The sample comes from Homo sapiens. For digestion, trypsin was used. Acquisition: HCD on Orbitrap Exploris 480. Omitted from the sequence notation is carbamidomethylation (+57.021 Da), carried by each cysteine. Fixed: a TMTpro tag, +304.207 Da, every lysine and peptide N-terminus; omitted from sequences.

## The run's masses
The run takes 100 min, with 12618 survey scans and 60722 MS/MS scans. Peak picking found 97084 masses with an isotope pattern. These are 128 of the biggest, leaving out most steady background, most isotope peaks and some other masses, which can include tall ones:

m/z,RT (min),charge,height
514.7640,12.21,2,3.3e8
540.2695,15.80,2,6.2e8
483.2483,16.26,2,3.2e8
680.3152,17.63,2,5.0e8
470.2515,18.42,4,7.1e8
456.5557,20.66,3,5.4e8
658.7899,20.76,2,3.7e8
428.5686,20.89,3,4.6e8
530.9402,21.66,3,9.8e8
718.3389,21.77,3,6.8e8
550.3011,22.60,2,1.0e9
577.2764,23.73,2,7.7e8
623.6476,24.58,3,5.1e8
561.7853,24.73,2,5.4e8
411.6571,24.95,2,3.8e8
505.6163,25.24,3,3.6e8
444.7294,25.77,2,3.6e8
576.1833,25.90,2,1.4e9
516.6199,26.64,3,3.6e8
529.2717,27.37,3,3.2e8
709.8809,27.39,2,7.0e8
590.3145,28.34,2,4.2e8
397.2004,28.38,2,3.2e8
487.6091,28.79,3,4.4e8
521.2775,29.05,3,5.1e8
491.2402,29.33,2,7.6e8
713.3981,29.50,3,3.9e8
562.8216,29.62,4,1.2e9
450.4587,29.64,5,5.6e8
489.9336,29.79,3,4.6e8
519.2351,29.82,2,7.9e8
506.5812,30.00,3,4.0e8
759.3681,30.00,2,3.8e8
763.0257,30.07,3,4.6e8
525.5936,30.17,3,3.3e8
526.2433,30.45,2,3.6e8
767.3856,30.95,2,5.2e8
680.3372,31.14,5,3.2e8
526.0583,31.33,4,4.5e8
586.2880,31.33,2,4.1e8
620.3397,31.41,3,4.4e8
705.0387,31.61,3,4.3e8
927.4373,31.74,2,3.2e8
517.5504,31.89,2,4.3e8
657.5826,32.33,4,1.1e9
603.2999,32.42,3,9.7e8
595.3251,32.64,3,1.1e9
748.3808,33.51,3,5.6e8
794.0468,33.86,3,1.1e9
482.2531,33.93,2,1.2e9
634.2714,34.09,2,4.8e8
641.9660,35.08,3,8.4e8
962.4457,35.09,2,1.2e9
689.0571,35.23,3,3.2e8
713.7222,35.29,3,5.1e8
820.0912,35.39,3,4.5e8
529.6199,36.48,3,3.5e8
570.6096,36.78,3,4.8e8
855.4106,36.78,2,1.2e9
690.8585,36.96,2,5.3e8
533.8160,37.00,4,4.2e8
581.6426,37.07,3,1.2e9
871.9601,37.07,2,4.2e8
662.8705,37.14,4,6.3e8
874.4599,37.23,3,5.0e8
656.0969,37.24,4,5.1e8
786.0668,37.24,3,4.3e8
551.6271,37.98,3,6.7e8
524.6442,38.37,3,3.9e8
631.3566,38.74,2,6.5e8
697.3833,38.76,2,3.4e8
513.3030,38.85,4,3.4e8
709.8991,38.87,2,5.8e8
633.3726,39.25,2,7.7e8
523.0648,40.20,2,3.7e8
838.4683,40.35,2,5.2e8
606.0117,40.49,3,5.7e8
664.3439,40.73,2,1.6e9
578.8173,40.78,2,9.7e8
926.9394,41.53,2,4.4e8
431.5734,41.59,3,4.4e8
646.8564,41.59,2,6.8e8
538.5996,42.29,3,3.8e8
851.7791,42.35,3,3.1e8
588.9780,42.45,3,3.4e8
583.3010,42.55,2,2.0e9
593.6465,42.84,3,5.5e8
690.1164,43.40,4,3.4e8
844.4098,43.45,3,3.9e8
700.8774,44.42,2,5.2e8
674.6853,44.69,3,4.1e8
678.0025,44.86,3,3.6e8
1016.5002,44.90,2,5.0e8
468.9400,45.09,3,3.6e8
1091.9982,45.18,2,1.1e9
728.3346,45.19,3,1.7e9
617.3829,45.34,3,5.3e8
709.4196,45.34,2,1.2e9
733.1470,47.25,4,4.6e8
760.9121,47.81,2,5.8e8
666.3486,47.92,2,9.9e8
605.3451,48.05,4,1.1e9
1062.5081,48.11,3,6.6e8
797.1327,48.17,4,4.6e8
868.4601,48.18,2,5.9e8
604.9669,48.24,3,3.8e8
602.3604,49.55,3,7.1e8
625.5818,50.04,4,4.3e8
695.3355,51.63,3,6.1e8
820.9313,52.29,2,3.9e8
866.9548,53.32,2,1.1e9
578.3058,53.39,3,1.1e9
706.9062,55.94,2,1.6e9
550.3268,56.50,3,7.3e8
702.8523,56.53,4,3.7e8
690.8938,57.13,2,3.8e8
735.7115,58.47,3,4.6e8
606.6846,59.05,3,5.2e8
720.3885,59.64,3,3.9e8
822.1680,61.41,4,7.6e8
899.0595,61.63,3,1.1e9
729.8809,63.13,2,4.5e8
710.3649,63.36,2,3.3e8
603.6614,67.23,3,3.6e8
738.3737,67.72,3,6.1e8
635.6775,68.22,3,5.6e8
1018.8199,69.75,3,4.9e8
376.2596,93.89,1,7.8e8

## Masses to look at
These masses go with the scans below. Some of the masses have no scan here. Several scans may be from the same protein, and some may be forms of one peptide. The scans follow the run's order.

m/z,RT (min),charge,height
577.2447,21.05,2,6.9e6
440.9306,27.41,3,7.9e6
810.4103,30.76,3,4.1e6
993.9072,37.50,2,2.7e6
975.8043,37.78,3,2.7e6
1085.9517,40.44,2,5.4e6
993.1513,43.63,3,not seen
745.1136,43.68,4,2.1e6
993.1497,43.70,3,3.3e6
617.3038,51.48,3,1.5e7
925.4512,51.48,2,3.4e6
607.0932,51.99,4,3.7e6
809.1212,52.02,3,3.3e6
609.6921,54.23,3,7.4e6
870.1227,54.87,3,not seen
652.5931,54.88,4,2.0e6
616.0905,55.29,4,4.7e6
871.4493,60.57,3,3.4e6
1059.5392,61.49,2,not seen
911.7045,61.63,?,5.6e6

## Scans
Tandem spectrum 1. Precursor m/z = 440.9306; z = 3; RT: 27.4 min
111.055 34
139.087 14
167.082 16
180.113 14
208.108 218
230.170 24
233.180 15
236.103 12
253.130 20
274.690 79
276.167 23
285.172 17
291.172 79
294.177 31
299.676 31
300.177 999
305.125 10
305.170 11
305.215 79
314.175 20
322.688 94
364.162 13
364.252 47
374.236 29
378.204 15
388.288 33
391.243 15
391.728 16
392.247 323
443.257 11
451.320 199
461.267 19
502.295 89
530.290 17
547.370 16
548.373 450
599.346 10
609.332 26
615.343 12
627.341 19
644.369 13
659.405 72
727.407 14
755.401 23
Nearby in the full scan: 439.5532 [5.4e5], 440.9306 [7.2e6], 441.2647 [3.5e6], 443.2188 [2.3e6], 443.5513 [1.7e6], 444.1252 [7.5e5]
Assignments: none
Putative peptide: unassigned

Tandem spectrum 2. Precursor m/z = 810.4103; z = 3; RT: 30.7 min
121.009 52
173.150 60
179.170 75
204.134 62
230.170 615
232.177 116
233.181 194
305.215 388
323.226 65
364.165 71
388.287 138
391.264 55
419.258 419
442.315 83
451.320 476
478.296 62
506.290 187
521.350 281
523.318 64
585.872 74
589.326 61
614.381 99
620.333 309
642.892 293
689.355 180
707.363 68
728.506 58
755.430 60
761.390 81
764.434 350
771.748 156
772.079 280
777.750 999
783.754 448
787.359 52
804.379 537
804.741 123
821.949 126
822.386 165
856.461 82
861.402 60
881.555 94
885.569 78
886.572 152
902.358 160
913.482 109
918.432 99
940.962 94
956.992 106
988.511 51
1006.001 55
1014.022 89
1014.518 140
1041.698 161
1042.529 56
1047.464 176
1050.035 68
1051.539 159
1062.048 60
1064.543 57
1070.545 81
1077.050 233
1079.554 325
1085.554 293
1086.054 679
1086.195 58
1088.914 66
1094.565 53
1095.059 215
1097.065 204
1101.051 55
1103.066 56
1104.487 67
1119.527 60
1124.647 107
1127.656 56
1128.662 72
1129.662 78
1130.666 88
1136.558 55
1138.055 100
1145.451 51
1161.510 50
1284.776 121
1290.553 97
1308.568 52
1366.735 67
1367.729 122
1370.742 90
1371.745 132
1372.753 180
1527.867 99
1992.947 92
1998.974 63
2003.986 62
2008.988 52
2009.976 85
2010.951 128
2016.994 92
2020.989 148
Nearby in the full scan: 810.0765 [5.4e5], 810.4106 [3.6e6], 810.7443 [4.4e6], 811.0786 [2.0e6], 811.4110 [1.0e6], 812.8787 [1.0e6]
Assignments: y1 = 451.320, y2 2+ = 442.315, y4 = 1041.698, y4 2+ = 521.350, y5 2+ = 585.872, y6 2+ = 614.381, y7 = 1284.776, y7 2+ = 642.892, y10 = 1527.867, y10 2+ = 764.434, y11 2+ = 821.949, y14 = 2010.951, b1 = 419.258, b2 = 506.290, b3 = 620.333, b5 = 902.358, b8 = 1145.451, y10-H2O 2+ = 755.430, y12-H3PO4 2+ = 856.461, y13-H3PO4 2+ = 913.482, y14-H2O = 1992.947, y14-H3PO4 2+ = 956.992, b4-H3PO4 = 689.355, b5-H3PO4 = 804.379, b6-H3PO4 = 861.402, b7-H3PO4 = 918.432, b8-H3PO4 = 1047.464, b9-H3PO4 = 1104.487, b10-H3PO4 = 1161.510, b11-H3PO4 = 1290.553, b14-H3PO4 2+ = 940.962, a1 = 391.264, a2 = 478.296, prec-H3PO4 3+ = 777.750, prec-NH3 3+ = 804.741, intact tag = 305.215
Putative peptide: NSNS[+79.9663]DGGEGGEGTKK
Confidence: very strong
Source protein: ADP-ribosylation factor GTPase-activating protein 1 (ARFGAP1, Q8N6T3)

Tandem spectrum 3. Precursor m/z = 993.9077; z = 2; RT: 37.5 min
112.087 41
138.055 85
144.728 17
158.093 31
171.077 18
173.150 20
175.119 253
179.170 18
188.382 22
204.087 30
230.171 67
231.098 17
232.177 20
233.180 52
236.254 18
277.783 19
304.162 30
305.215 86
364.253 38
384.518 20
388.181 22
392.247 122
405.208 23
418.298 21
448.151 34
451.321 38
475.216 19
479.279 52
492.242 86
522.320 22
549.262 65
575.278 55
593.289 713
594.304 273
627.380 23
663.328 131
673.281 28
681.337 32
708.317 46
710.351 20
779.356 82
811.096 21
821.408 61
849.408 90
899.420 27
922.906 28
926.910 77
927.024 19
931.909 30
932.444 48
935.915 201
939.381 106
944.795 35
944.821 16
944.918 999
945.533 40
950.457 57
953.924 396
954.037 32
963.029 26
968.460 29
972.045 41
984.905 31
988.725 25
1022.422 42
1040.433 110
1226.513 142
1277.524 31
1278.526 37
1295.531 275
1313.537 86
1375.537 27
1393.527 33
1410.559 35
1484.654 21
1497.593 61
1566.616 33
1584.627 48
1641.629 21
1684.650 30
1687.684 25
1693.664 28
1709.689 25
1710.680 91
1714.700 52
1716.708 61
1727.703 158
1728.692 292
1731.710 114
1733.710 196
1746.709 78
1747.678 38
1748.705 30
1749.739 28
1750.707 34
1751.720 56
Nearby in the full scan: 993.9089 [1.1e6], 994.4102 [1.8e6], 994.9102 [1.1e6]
Assignments: y1 = 175.119, y2 = 304.162, y3 = 405.208, y4 = 492.242, y5 = 593.289, y6 = 708.317, y7 = 779.356, y8 = 939.381, y9 = 1040.433, y10 = 1226.513, b1 = 392.247, b2 = 479.279, b3 = 594.304, y1-NH3 = 158.093, y3-NH3 = 388.181, y4-NH3 = 475.216, y5-H2O = 575.278, y9-H2O = 1022.422, y11-H3PO4 = 1295.531, y12-H3PO4 = 1410.559, y13-H3PO4 = 1497.593, b4-H3PO4 = 663.328, b5-H3PO4 = 849.408, b6-H3PO4 = 950.457, a1 = 364.253, prec-H3PO4 2+ = 944.918, prec-H2O 2+ = 984.905, internal TE = 231.098, internal TCAD = 448.151, immonium R-NH3 = 112.087, intact tag = 305.215
Putative peptide: SSDS[+79.9663]WTCADTSTER
Confidence: very strong
Source protein: ADP-ribosylation factor GTPase-activating protein 1 (ARFGAP1, Q8N6T3)

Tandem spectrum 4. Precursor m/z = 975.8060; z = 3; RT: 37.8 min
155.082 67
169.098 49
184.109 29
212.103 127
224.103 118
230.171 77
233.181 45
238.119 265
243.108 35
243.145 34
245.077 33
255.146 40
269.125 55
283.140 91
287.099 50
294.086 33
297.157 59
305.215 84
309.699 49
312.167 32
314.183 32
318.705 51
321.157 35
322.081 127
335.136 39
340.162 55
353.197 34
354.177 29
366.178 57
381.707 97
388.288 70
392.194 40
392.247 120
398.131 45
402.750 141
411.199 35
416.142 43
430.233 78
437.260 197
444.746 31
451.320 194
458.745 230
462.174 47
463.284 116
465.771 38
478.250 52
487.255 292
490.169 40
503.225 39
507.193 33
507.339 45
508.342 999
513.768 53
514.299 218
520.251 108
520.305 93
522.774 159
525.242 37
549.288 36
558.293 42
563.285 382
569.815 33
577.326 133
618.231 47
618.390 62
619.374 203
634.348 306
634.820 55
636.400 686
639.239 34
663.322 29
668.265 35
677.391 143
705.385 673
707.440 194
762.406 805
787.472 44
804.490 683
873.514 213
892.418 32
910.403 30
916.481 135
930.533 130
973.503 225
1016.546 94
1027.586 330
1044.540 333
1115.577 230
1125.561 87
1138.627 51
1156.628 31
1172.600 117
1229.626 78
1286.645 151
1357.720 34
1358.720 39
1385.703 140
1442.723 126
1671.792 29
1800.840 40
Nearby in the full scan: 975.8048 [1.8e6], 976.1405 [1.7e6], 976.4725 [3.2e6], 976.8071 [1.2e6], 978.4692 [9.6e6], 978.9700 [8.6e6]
Assignments: y1 = 451.320, y2 = 508.342, y3 = 636.400, y3 2+ = 318.705, y4 = 707.440, y5 = 804.490, y5 2+ = 402.750, y8 = 1125.561, y8 2+ = 563.285, b1 = 392.247, b2 = 463.284, b3 = 520.305, b4 = 577.326, b5 = 634.348, b6 = 705.385, b7 = 762.406, b9 = 916.481, b10 = 973.503, b11 = 1044.540, b12 = 1115.577, b13 = 1172.600, b14 = 1229.626, b15 = 1286.645, b16 = 1385.703, b17 = 1442.723, b20 = 1671.792, b21 = 1800.840, y3-H2O = 618.390, y3-NH3 = 619.374, y6-H3PO4 = 873.514, y6-H3PO4 2+ = 437.260, y7-H3PO4 = 930.533, y7-H3PO4 2+ = 465.771, y8-H3PO4 = 1027.586, y8-H3PO4 2+ = 514.299, y9-H3PO4 = 1156.628, a6 = 677.391, a11 = 1016.546, a16 = 1357.720, internal GP = 155.082, internal PA = 169.098, internal GPG = 212.103, internal AGGG = 243.108, internal DE = 245.077, internal GPGG = 269.125, internal GAGP = 283.140, internal GGGD = 287.099, internal PAQ = 297.157, internal PGS[+79.9663] = 322.081, internal PAQG = 354.177, internal PGGAAG = 411.199, internal PGS[+79.9663]PA = 490.169, internal PGS[+79.9663]PAQ = 618.231, intact tag = 305.215, a16 iso1 = 1358.720
Putative peptide: SAGGGAGPGGAAGGGVGGGDEPGS[+79.9663]PAQGK
Confidence: very strong
Source protein: Twist-related protein 1 (TWIST1, Q15672)

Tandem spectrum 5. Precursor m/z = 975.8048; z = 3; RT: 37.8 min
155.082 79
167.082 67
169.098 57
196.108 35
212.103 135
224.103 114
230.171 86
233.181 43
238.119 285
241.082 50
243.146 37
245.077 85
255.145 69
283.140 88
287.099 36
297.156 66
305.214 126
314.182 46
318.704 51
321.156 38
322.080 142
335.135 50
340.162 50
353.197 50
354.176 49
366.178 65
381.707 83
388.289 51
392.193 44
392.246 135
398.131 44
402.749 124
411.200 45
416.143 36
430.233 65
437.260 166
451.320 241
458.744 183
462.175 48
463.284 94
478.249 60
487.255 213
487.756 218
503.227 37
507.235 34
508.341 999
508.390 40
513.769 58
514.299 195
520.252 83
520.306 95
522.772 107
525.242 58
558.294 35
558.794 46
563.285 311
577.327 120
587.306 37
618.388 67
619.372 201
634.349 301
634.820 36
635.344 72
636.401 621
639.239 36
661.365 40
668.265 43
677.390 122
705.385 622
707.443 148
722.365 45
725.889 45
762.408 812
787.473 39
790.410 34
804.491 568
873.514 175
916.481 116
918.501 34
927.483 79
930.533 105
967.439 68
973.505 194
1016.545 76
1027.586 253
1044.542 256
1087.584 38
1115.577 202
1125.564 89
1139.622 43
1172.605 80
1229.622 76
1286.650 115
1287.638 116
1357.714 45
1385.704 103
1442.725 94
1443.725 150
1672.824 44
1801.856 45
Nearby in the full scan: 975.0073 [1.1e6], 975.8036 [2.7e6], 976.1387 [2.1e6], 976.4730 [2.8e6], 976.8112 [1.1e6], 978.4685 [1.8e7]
Same precursor as scan 4 and at about the same time. Recurring here: scan 4's y2, y3, y3 2+, y4, y5, y5 2+, y8 and y8 2+.
Assignments: y1 = 451.320, y2 = 508.341, y3 = 636.401, y3 2+ = 318.704, y4 = 707.443, y5 = 804.491, y5 2+ = 402.749, y8 = 1125.564, y8 2+ = 563.285, b1 = 392.246, b2 = 463.284, b3 = 520.306, b4 = 577.327, b5 = 634.349, b6 = 705.385, b7 = 762.408, b9 = 916.481, b10 = 973.505, b11 = 1044.542, b12 = 1115.577, b13 = 1172.605, b14 = 1229.622, b15 = 1286.650, b16 = 1385.704, b17 = 1442.725, y3-H2O = 618.388, y3-NH3 = 619.372, y6-H3PO4 = 873.514, y6-H3PO4 2+ = 437.260, y7-H3PO4 = 930.533, y8-H3PO4 = 1027.586, y8-H3PO4 2+ = 514.299, a6 = 677.390, a11 = 1016.545, a12 = 1087.584, a16 = 1357.714, internal GP = 155.082, internal PA = 169.098, internal GPG = 212.103, internal DE = 245.077, internal GAGP = 283.140, internal GGGD = 287.099, internal PAQ = 297.156, internal PGS[+79.9663] = 322.080, internal PAQG = 354.176, internal PGGAAG = 411.200, intact tag = 305.214, b17 iso1 = 1443.725
Putative peptide: SAGGGAGPGGAAGGGVGGGDEPGS[+79.9663]PAQGK
Confidence: very strong
Source protein: Twist-related protein 1 (TWIST1, Q15672)

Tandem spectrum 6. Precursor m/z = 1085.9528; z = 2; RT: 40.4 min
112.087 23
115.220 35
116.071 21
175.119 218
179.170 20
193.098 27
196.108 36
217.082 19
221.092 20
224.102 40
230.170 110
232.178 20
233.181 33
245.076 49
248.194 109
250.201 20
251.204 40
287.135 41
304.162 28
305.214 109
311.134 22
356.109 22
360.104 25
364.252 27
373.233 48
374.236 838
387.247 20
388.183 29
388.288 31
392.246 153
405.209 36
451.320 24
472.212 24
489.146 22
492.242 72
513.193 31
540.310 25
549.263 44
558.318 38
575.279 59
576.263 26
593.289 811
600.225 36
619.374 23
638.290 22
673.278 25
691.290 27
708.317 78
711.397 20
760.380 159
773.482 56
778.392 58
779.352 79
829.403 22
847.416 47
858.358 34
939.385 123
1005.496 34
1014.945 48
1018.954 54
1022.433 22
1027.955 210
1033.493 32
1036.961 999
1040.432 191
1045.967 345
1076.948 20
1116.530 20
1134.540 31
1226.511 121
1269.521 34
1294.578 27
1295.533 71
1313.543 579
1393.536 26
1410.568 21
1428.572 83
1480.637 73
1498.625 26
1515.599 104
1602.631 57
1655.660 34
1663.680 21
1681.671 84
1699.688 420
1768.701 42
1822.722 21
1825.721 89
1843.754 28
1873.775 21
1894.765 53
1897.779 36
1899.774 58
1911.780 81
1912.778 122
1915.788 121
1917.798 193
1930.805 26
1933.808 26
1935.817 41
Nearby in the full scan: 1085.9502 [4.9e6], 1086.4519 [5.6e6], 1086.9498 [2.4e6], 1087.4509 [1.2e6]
Compared with scan 3, this peptide measures about 184.09 Da heavier. The peaks in common include that scan's y3, y4, y5, y6, y7, y8, y9 and y10.
Assignments: y1 = 175.119, y2 = 304.162, y3 = 405.209, y4 = 492.242, y5 = 593.289, y6 = 708.317, y7 = 779.352, y8 = 939.385, y9 = 1040.432, y10 = 1226.511, y11 = 1313.543, y12 = 1428.572, y13 = 1515.599, y14 = 1602.631, y15 = 1699.688, b1 = 472.212, b5 = 858.358, y2-NH3 = 287.135, y3-NH3 = 388.183, y5-H2O = 575.279, y5-NH3 = 576.263, y6-NH3 = 691.290, y11-H2O = 1295.533, y12-H2O = 1410.568, y15-H2O = 1681.671, b3-H3PO4 = 558.318, b3-H2O = 638.290, b5-H3PO4 = 760.380, b6-H3PO4 = 847.416, b7-H3PO4 = 1033.493, b8-H3PO4 = 1134.540, b9-H3PO4 = 1294.578, b11-H3PO4 = 1480.637, prec-H3PO4 2+ = 1036.961, prec-H2O 2+ = 1076.948, internal DT = 217.082, immonium R-NH3 = 112.087, intact tag = 305.214
Putative peptide: S[+79.9663]PSSDSWTCADTSTER
Confidence: very strong
Source protein: ADP-ribosylation factor GTPase-activating protein 1 (ARFGAP1, Q8N6T3)

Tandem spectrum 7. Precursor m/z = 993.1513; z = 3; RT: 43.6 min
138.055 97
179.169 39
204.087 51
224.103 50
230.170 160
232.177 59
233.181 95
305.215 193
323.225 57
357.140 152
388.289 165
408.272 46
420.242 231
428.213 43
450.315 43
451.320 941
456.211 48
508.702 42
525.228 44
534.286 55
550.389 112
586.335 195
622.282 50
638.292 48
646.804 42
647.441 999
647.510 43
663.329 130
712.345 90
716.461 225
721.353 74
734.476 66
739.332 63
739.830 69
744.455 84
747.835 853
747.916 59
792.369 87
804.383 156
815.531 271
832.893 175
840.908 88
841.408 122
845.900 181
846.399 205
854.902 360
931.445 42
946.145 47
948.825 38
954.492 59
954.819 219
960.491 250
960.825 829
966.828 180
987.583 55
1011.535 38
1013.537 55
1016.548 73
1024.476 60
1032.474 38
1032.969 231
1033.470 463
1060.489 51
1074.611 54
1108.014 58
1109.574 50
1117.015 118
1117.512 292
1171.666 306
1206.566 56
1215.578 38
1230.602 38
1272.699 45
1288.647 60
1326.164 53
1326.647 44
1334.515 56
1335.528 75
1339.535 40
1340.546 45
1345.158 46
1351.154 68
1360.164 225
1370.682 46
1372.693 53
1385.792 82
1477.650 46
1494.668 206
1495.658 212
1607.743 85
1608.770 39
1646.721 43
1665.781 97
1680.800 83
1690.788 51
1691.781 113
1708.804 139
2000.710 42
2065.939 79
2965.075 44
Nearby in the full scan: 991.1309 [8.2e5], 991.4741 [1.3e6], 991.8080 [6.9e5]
Assignments: y1 = 451.320, y2 = 550.389, y3 = 647.441, y10 = 1370.682, b1 = 420.242, b2 = 534.286, b3 = 663.329, b4 = 792.369, b8 2+ = 646.804, b10 = 1494.668, b10 2+ = 747.835, b11 = 1607.743, b11 2+ = 804.383, b12 = 1708.804, b12 2+ = 854.902, b16 2+ = 1032.969, y4-H3PO4 = 716.461, y5-H3PO4 = 815.531, y5-H3PO4 2+ = 408.272, y7-H3PO4 = 987.583, y8-H3PO4 = 1074.611, y9-H3PO4 = 1171.666, y9-H3PO4 2+ = 586.335, y11-H3PO4 = 1385.792, y20-H3PO4 2+ = 1230.602, b5-NH3 = 931.445, b6-NH3 = 1060.489, b8-NH3 2+ = 638.292, b10-NH3 = 1477.650, b12-H2O = 1690.788, b12-NH3 = 1691.781, b12-H2O 2+ = 845.900, b18-H3PO4 2+ = 1117.015, a12 = 1680.800, prec-H3PO4 3+ = 960.491, internal PSGD = 357.140, internal PSGDV = 456.211, intact tag = 305.215, b12-H2O 2+ iso1 = 846.399, prec-H3PO4 3+ iso1 = 960.825, b16 2+ iso1 = 1033.470, b18-H3PO4 2+ iso1 = 1117.512
Putative peptide: DNEEREQSSDLTPSGDVS[+79.9663]PVK
Confidence: very strong
Source protein: Microprocessor complex subunit DGCR8 (DGCR8, Q8WYQ5)

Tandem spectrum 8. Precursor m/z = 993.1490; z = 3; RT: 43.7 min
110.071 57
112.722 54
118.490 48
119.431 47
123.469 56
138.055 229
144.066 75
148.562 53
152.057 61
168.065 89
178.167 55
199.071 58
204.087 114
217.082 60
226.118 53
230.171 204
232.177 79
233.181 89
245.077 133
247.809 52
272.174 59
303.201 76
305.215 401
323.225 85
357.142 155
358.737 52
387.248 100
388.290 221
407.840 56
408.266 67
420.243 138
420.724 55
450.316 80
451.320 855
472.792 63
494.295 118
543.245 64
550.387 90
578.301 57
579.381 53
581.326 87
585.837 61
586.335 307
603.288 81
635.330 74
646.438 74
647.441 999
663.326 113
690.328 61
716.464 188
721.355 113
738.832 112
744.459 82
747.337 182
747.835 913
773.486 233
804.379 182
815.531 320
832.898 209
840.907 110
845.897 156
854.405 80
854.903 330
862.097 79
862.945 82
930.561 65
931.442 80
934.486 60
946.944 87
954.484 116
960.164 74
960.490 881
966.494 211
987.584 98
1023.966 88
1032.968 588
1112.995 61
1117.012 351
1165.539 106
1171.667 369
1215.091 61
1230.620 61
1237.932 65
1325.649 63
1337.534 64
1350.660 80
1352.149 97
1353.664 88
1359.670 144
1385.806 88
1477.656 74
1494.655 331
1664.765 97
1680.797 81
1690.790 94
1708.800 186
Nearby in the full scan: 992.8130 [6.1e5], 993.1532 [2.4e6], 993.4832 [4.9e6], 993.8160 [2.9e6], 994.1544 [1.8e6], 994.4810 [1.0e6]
Same precursor as scan 7 and at about the same time. Shared peaks include scan 7's b10 2+, b11 2+, b12, b12 2+, b16 2+, y1, y2 and y3.
Assignments: y1 = 451.320, y2 = 550.387, y3 = 647.441, y9 2+ = 635.330, b1 = 420.243, b3 = 663.326, b7 2+ = 603.288, b9 2+ = 690.328, b10 = 1494.655, b10 2+ = 747.835, b11 2+ = 804.379, b12 = 1708.800, b12 2+ = 854.903, b14 2+ = 946.944, b16 2+ = 1032.968, y4-H3PO4 = 716.464, y4-H3PO4 2+ = 358.737, y5-H3PO4 = 815.531, y5-H3PO4 2+ = 408.266, y6-H3PO4 = 930.561, y7-H3PO4 = 987.584, y7-H3PO4 2+ = 494.295, y9-H3PO4 = 1171.667, y9-H3PO4 2+ = 586.335, y10-NH3 = 1353.664, y11-H3PO4 = 1385.806, y16-H3PO4 2+ = 966.494, y20-H3PO4 2+ = 1230.620, b5-NH3 = 931.442, b10-H2O 2+ = 738.832, b12-H2O = 1690.790, b12-H2O 2+ = 845.897, b16-H2O 2+ = 1023.966, b18-H3PO4 2+ = 1117.012, b19-H3PO4 2+ = 1165.539, a12 = 1680.797, prec-H3PO4 3+ = 960.490, internal PSGD = 357.142, intact tag = 305.215
Putative peptide: DNEEREQSSDLTPSGDVS[+79.9663]PVK
Confidence: very strong
Source protein: Microprocessor complex subunit DGCR8 (DGCR8, Q8WYQ5)

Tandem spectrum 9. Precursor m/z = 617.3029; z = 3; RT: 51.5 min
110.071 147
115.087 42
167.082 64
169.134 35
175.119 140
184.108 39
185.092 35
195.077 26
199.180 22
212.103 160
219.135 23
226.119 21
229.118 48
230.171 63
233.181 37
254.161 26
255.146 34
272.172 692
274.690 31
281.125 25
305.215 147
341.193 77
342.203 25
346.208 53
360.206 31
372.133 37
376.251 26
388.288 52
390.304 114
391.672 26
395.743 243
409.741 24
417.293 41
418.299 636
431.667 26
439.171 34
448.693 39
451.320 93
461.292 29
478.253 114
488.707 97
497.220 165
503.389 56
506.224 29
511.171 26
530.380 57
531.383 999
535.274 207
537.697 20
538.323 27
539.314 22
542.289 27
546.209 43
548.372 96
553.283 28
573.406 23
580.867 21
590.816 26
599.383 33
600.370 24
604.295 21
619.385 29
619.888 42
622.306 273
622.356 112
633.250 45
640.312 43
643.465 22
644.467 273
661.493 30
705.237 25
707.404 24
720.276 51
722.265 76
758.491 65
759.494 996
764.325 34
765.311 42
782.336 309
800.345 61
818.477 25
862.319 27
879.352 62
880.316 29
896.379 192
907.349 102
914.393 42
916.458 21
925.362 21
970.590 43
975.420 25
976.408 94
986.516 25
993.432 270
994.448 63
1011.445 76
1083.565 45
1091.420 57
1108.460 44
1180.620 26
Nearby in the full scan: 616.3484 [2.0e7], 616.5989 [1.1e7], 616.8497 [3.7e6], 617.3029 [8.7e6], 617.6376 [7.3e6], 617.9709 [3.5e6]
Assignments: y1 = 175.119, y2 = 272.172, y3 = 439.171, y5 = 633.250, y6 = 720.276, y7 = 880.316, y9 = 1091.420, y9 2+ = 546.209, b1 = 418.299, b2 = 531.383, b3 = 644.467, b4 = 759.494, b6 = 970.590, y2-H2O = 254.161, y2-NH3 = 255.146, y3-H3PO4 = 341.193, y4-H3PO4 = 478.253, y5-H3PO4 = 535.274, y6-H3PO4 = 622.306, y7-H3PO4 = 782.336, y7-H3PO4 2+ = 391.672, y8-H3PO4 = 896.379, y8-H3PO4 2+ = 448.693, y9-H3PO4 = 993.432, y9-H3PO4 2+ = 497.220, y9-NH3 2+ = 537.697, y10-H3PO4 = 1108.460, a1 = 390.304, a2 = 503.389, internal PN-CO = 184.108, internal PN = 212.103, internal ID = 229.118, internal LID = 342.203, internal PNC = 372.133, immonium H = 110.071, intact tag = 305.215
Putative peptide: LLIDPNCSGHS[+79.9663]PR
Confidence: very strong
Source protein: Microprocessor complex subunit DGCR8 (DGCR8, Q8WYQ5)

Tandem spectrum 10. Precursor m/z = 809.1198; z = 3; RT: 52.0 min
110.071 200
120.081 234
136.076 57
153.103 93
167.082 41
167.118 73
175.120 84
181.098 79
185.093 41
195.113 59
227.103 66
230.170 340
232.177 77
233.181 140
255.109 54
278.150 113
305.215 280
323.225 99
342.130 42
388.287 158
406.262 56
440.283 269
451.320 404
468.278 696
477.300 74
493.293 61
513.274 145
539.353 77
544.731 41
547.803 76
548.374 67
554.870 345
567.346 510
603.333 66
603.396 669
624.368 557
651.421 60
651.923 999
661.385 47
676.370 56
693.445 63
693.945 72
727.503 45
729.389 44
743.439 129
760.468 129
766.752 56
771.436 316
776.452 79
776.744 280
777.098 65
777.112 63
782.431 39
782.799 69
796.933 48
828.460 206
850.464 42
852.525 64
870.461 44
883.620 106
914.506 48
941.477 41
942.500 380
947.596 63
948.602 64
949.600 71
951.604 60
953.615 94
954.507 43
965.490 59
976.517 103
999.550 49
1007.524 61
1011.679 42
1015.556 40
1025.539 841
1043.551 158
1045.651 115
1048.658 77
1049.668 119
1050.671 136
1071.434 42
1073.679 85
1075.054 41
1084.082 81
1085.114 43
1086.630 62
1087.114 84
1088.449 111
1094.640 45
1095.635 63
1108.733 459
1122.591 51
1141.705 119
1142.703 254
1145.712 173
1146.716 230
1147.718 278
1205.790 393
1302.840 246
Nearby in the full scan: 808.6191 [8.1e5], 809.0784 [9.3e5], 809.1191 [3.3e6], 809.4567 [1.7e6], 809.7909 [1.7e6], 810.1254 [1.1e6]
Assignments: y1 = 451.320, y2 = 883.620, y3 = 1011.679, y4 = 1108.733, y4 2+ = 554.870, y5 = 1205.790, y5 2+ = 603.396, y6 = 1302.840, y6 2+ = 651.923, b1 = 468.278, b2 = 567.346, b3 = 624.368, b4 = 771.436, b5 = 828.460, b6 = 942.500, y7-H3PO4 2+ = 693.445, b7-H3PO4 = 1025.539, b8-H3PO4 = 1122.591, a1 = 440.283, a2 = 539.353, a4 = 743.439, a6 = 914.506, internal PP-CO = 167.118, internal PP = 195.113, internal PPPQK = 852.525, immonium F = 120.081, immonium Y = 136.076, intact tag = 305.215, y7-H3PO4 2+ iso1 = 693.945
Putative peptide: YVGFGNT[+79.9663]PPPQKK
Confidence: very strong
Source protein: ADP-ribosylation factor GTPase-activating protein 1 (ARFGAP1, Q8N6T3)

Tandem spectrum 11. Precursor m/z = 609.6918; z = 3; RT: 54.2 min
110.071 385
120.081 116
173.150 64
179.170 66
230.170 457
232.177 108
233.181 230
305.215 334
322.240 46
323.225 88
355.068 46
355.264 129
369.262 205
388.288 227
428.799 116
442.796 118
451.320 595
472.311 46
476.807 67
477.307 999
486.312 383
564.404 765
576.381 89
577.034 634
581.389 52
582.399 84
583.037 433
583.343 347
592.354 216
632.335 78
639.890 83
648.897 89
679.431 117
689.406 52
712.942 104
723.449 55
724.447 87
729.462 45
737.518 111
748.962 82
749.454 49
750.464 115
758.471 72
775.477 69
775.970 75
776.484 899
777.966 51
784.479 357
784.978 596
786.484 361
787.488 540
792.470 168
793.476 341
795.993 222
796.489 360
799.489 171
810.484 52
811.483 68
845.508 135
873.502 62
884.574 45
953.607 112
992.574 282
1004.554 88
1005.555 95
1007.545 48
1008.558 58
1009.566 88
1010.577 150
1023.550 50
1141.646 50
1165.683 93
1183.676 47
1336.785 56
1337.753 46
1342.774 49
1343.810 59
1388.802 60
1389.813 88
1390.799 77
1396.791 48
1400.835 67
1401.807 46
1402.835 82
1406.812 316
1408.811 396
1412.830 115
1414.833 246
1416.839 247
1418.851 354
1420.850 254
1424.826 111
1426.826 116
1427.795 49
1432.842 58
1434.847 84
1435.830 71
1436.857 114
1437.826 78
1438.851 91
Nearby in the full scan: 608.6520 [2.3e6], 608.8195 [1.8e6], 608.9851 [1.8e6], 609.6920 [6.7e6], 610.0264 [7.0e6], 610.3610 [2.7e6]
Assignments: y1 = 451.320, y2 = 564.404, y3 = 679.431, y4 = 776.484, b1 = 737.518, b1 2+ = 369.262, b2 2+ = 442.796, b5 2+ = 632.335, y4-H2O = 758.471, y5-H3PO4 = 845.508, y6-H3PO4 = 992.574, b3-H3PO4 = 953.607, b3-H3PO4 2+ = 477.307, b5-H3PO4 = 1165.683, b5-H3PO4 2+ = 583.343, b6-H3PO4 2+ = 639.890, prec-H3PO4 3+ = 577.034, immonium F = 120.081, intact tag = 305.215
Putative peptide: KFS[+79.9663]PDLK
Confidence: very strong
Source protein: Microprocessor complex subunit DGCR8 (DGCR8, Q8WYQ5)

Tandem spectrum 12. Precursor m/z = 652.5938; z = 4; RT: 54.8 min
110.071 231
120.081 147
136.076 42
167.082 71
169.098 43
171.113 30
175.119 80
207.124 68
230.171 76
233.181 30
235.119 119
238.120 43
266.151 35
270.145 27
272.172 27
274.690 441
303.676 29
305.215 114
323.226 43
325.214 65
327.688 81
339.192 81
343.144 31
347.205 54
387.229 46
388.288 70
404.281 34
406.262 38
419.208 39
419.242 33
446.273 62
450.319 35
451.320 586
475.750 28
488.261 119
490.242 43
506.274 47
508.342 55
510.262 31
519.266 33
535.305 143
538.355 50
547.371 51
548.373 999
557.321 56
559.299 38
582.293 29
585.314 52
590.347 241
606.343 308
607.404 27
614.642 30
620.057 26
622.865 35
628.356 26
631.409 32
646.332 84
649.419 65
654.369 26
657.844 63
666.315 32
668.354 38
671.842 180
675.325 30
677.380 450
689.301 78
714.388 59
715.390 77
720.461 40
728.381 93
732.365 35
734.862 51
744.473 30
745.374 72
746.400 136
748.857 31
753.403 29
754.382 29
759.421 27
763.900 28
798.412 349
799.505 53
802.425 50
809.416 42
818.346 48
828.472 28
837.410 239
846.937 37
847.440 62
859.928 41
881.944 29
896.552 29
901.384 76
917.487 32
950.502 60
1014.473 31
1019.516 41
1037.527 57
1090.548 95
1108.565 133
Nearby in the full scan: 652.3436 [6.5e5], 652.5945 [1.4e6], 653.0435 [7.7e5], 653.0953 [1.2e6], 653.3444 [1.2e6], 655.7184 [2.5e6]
Assignments: y1 = 451.320, y2 = 548.373, y2 2+ = 274.690, y3 = 649.419, y3 2+ = 325.214, y4 = 720.461, b1 = 406.262, b2 = 535.305, b3 = 606.343, b4 = 677.380, b5 = 837.410, b6 = 950.502, b7 = 1037.527, b8 = 1108.565, b10 2+ = 671.842, b11 2+ = 728.381, b12 2+ = 763.900, y3-H2O = 631.409, y5-H2O = 799.505, y6-H2O = 896.552, b7-H2O = 1019.516, b8-H2O = 1090.548, b13-H3PO4 2+ = 798.412, b14-H3PO4 2+ = 846.937, a5 = 809.416, internal AP = 169.098, internal PH-CO = 207.124, internal PH = 235.119, internal PPA = 266.151, internal PAT = 270.145, internal APHL = 419.242, immonium H = 110.071, intact tag = 305.215, b14-H3PO4 2+ iso1 = 847.440
Putative peptide: TEAACLSAPHLAS[+79.9663]PPATPK
Confidence: very strong
Source protein: Transcription factor Gibbin (AHDC1, Q5TGY3)

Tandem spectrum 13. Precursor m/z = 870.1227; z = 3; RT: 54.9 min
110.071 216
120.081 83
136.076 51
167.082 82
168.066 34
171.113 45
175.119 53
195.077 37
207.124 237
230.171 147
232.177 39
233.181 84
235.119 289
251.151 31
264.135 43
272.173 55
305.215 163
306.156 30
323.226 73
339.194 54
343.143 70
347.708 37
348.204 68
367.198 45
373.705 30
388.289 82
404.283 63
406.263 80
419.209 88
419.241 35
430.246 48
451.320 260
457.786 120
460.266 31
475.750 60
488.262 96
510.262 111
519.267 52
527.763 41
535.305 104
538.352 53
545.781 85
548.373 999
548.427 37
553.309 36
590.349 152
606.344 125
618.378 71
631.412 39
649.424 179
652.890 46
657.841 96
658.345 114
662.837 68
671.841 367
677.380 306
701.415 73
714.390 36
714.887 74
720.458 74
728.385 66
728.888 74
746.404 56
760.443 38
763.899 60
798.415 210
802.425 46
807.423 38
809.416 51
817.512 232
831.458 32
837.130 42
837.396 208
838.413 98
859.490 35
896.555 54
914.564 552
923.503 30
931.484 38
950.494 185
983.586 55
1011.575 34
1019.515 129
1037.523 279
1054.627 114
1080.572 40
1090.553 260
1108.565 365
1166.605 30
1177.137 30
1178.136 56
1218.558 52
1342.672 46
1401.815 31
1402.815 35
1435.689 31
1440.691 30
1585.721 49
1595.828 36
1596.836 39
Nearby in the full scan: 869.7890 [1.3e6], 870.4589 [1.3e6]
Assignments: y1 = 451.320, y2 = 548.373, y3 = 649.424, y4 = 720.458, y5 = 817.512, y6 = 914.564, y6 2+ = 457.786, b1 = 406.263, b2 = 535.305, b3 = 606.344, b4 = 677.380, b6 = 950.494, b7 = 1037.523, b8 = 1108.565, b10 = 1342.672, b10 2+ = 671.841, b11 2+ = 728.385, b12 2+ = 763.899, y3-H2O = 631.412, y6-H2O = 896.555, y7-H3PO4 = 983.586, y8-H3PO4 = 1054.627, y10-H3PO4 2+ = 652.890, y11-H3PO4 = 1401.815, y11-H3PO4 2+ = 701.415, b7-H2O = 1019.515, b8-H2O = 1090.553, b10-H2O 2+ = 662.837, b13-H3PO4 = 1595.828, b13-H3PO4 2+ = 798.415, a8 = 1080.572, prec-H3PO4 3+ = 837.130, internal PH-CO = 207.124, internal PH = 235.119, internal HL = 251.151, internal APH = 306.156, internal PHL = 348.204, internal PPAT = 367.198, internal APHL = 419.241, immonium H = 110.071, intact tag = 305.215, b11 2+ iso1 = 728.888, y11-H3PO4 iso1 = 1402.815, b13-H3PO4 iso1 = 1596.836
Putative peptide: TEAACLSAPHLAS[+79.9663]PPATPK selected as M+1
Confidence: very strong
Source protein: Transcription factor Gibbin (AHDC1, Q5TGY3)

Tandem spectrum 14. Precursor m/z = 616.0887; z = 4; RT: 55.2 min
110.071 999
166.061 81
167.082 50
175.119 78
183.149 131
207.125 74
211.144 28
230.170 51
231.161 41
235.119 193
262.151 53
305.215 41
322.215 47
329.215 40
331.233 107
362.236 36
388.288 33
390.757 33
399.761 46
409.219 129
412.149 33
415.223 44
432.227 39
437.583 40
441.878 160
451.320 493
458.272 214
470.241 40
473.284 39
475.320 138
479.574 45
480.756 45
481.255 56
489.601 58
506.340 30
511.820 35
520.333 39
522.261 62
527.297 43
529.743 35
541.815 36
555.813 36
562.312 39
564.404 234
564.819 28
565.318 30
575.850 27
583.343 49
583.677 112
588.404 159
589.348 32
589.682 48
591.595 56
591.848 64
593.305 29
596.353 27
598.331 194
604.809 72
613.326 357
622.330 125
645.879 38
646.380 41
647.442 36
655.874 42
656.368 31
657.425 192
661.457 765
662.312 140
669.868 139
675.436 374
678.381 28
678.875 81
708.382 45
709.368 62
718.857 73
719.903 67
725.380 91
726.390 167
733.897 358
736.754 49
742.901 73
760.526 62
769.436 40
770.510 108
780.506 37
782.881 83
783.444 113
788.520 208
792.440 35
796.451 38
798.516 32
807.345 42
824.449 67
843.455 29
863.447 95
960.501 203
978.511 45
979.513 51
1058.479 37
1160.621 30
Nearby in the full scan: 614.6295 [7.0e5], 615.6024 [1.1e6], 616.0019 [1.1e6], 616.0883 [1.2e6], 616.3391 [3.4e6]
Assignments: y1 = 451.320, y2 = 564.404, y3 = 661.457, y3 2+ = 331.233, y4 = 798.516, y4 2+ = 399.761, b1 2+ = 231.161, b8 2+ = 662.312, b8 3+ = 441.878, b9 2+ = 718.857, b9 3+ = 479.574, b10 2+ = 782.881, b10 3+ = 522.261, y4-H2O = 780.506, b3-H3PO4 2+ = 322.215, b7-H3PO4 2+ = 555.813, b8-H3PO4 2+ = 613.326, b9-H3PO4 2+ = 669.868, b10-H3PO4 2+ = 733.897, prec-H3PO4 4+ = 591.595, internal PI-CO = 183.149, internal HP-CO = 207.125, internal PI = 211.144, internal HP = 235.119, immonium H = 110.071, intact tag = 305.215, prec-H3PO4 4+ iso1 = 591.848
Putative peptide: RIS[+79.9663]GCLHDIQVHPIK
Confidence: very strong
Source protein: Kinesin-like protein KIF14 (KIF14, Q15058)

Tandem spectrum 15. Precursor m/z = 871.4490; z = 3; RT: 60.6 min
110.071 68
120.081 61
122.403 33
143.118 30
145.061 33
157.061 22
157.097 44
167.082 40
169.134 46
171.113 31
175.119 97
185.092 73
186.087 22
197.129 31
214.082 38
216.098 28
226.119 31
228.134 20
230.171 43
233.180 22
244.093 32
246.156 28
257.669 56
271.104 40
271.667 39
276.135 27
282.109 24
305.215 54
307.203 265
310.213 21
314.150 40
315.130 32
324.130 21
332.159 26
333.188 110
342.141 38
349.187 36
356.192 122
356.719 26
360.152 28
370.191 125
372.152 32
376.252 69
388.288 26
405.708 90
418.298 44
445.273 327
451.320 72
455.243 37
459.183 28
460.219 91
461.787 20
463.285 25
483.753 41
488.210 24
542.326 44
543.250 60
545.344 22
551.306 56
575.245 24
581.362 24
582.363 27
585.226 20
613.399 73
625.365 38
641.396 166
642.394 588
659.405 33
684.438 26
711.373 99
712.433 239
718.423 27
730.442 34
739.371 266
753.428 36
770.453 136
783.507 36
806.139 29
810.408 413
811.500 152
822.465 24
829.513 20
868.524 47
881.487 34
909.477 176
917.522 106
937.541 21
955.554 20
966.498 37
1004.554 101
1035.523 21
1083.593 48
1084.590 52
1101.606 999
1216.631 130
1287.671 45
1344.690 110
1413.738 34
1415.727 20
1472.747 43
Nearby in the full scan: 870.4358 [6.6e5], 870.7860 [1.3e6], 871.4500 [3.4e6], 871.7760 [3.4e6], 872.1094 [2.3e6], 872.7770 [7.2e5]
Assignments: y1 = 175.119, y2 = 246.156, y3 = 333.188, y5 = 545.344, y6 = 642.394, y7 = 770.453, y8 = 917.522, y9 = 1004.554, y10 = 1101.606, y10 2+ = 551.306, y11 = 1216.631, y12 = 1287.671, y13 = 1344.690, y14 = 1415.727, y15 = 1472.747, b1 = 376.252, b2 = 543.250, b4 = 739.371, b5 = 810.408, b6 = 909.477, b7 = 966.498, y6-NH3 = 625.365, y7-NH3 = 753.428, y10-H2O = 1083.593, b2-H3PO4 = 445.273, b3-H3PO4 = 542.326, b4-H3PO4 = 641.396, b5-H3PO4 = 712.433, b6-H3PO4 = 811.500, b7-H3PO4 = 868.524, b8-H3PO4 = 955.554, b14-H3PO4 = 1413.738, a4 = 711.373, a6 = 881.487, internal VA-CO = 143.118, internal GS = 145.061, internal VG = 157.097, internal PS-H2O = 167.082, internal PV-CO = 169.134, internal VA = 171.113, internal PS = 185.092, internal GAG = 186.087, internal PV = 197.129, internal SGA = 216.098, internal QP = 226.119, internal AVG = 228.134, internal GAD = 244.093, internal FQ = 276.135, internal PVL = 310.213, internal PSF-H2O = 314.150, internal AGAD = 315.130, internal PSF = 332.159, internal PSFQ = 460.219, immonium F = 120.081, intact tag = 305.215, y10-H2O iso1 = 1084.590
Putative peptide: AS[+79.9663]PVAVGSSGAGADPSFQPVLSAR
Confidence: strong
Source protein: Transcription factor Gibbin (AHDC1, Q5TGY3)

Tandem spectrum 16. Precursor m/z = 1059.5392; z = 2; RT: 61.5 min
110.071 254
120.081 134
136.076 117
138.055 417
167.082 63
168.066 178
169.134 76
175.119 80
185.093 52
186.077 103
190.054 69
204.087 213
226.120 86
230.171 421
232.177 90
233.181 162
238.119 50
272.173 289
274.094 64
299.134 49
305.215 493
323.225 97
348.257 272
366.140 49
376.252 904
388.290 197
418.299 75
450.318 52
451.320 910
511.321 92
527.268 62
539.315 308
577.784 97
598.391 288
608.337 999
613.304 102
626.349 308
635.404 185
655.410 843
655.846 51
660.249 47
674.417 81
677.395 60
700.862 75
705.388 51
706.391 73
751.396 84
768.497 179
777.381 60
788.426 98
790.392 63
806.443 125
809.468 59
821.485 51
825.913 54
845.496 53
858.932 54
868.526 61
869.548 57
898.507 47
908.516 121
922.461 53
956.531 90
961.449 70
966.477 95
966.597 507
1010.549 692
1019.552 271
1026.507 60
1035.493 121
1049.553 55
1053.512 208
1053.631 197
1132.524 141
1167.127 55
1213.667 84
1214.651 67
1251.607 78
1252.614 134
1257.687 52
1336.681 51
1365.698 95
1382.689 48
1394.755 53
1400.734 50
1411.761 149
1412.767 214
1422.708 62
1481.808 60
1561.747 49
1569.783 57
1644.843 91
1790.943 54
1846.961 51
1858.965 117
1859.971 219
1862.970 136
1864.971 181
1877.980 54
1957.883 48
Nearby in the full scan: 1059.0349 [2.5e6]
Assignments: y1 = 451.320, y2 = 598.391, y3 = 655.410, y4 = 768.497, y5 = 869.548, y6 = 966.597, y7 = 1053.631, y8 = 1213.667, y10 = 1411.761, y10 2+ = 706.391, b1 = 376.252, b2 = 539.315, y10-NH3 = 1394.755, y11-NH3 = 1561.747, b3-H3PO4 = 608.337, b4-H3PO4 = 705.388, b5-H3PO4 = 806.443, b6-H3PO4 = 966.477, b7-H3PO4 = 1053.512, b9-H3PO4 = 1251.607, a1 = 348.257, a2 = 511.321, internal SP-H2O = 167.082, internal SP = 185.093, immonium F = 120.081, immonium Y = 136.076, intact tag = 305.215, b9-H3PO4 iso1 = 1252.614, y10 iso1 = 1412.767
Putative peptide: AYS[+79.9663]PTCSPTLGFK selected as M+1
Confidence: strong
Close rivals: AYSPT[+79.9663]CSPTLGFK selected as M+1 - very weak
Positional isomers that this scan does not fully resolve.
Source protein: Transcription factor Gibbin (AHDC1, Q5TGY3)

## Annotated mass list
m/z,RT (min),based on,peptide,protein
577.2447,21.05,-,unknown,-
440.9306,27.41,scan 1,unknown,-
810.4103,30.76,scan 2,NSNS[+79.9663]DGGEGGEGTKK,ARFGAP1
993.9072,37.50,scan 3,SSDS[+79.9663]WTCADTSTER,ARFGAP1
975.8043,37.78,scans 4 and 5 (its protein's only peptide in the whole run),SAGGGAGPGGAAGGGVGGGDEPGS[+79.9663]PAQGK,TWIST1 (rests on one peptide)
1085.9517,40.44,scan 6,S[+79.9663]PSSDSWTCADTSTER,ARFGAP1
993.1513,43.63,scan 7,DNEEREQSSDLTPSGDVS[+79.9663]PVK,DGCR8
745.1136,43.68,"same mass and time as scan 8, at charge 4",DNEEREQSSDLTPSGDVS[+79.9663]PVK,DGCR8
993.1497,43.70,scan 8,DNEEREQSSDLTPSGDVS[+79.9663]PVK,DGCR8
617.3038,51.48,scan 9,LLIDPNCSGHS[+79.9663]PR,DGCR8
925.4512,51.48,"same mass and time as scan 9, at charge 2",LLIDPNCSGHS[+79.9663]PR,DGCR8
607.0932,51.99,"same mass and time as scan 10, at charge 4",YVGFGNT[+79.9663]PPPQKK,ARFGAP1
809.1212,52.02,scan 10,YVGFGNT[+79.9663]PPPQKK,ARFGAP1
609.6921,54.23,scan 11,KFS[+79.9663]PDLK,DGCR8
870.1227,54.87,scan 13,TEAACLSAPHLAS[+79.9663]PPATPK selected as M+1,AHDC1
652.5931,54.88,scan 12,TEAACLSAPHLAS[+79.9663]PPATPK,AHDC1
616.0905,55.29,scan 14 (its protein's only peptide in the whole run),RIS[+79.9663]GCLHDIQVHPIK,KIF14 (rests on one peptide)
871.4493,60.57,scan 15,AS[+79.9663]PVAVGSSGAGADPSFQPVLSAR,AHDC1
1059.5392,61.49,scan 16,AYS[+79.9663]PTCSPTLGFK selected as M+1 (site uncertain),AHDC1
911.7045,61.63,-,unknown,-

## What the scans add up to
- Scans 2, 3, 6 and 10: 4 peptides of ADP-ribosylation factor GTPase-activating protein 1 (ARFGAP1, Q8N6T3). These scans cover residues 183-195, 343-358 and 375-389 of its 406 residues.
- Scans 7, 8, 9 and 11: 3 peptides of Microprocessor complex subunit DGCR8 (DGCR8, Q8WYQ5). These scans cover residues 85-97, 107-113 and 360-380 of its 773 residues.
- Scans 12, 13, 15 and 16: 3 peptides of Transcription factor Gibbin (AHDC1, Q5TGY3). These scans cover residues 895-918, 1397-1409 and 1495-1513 of its 1603 residues.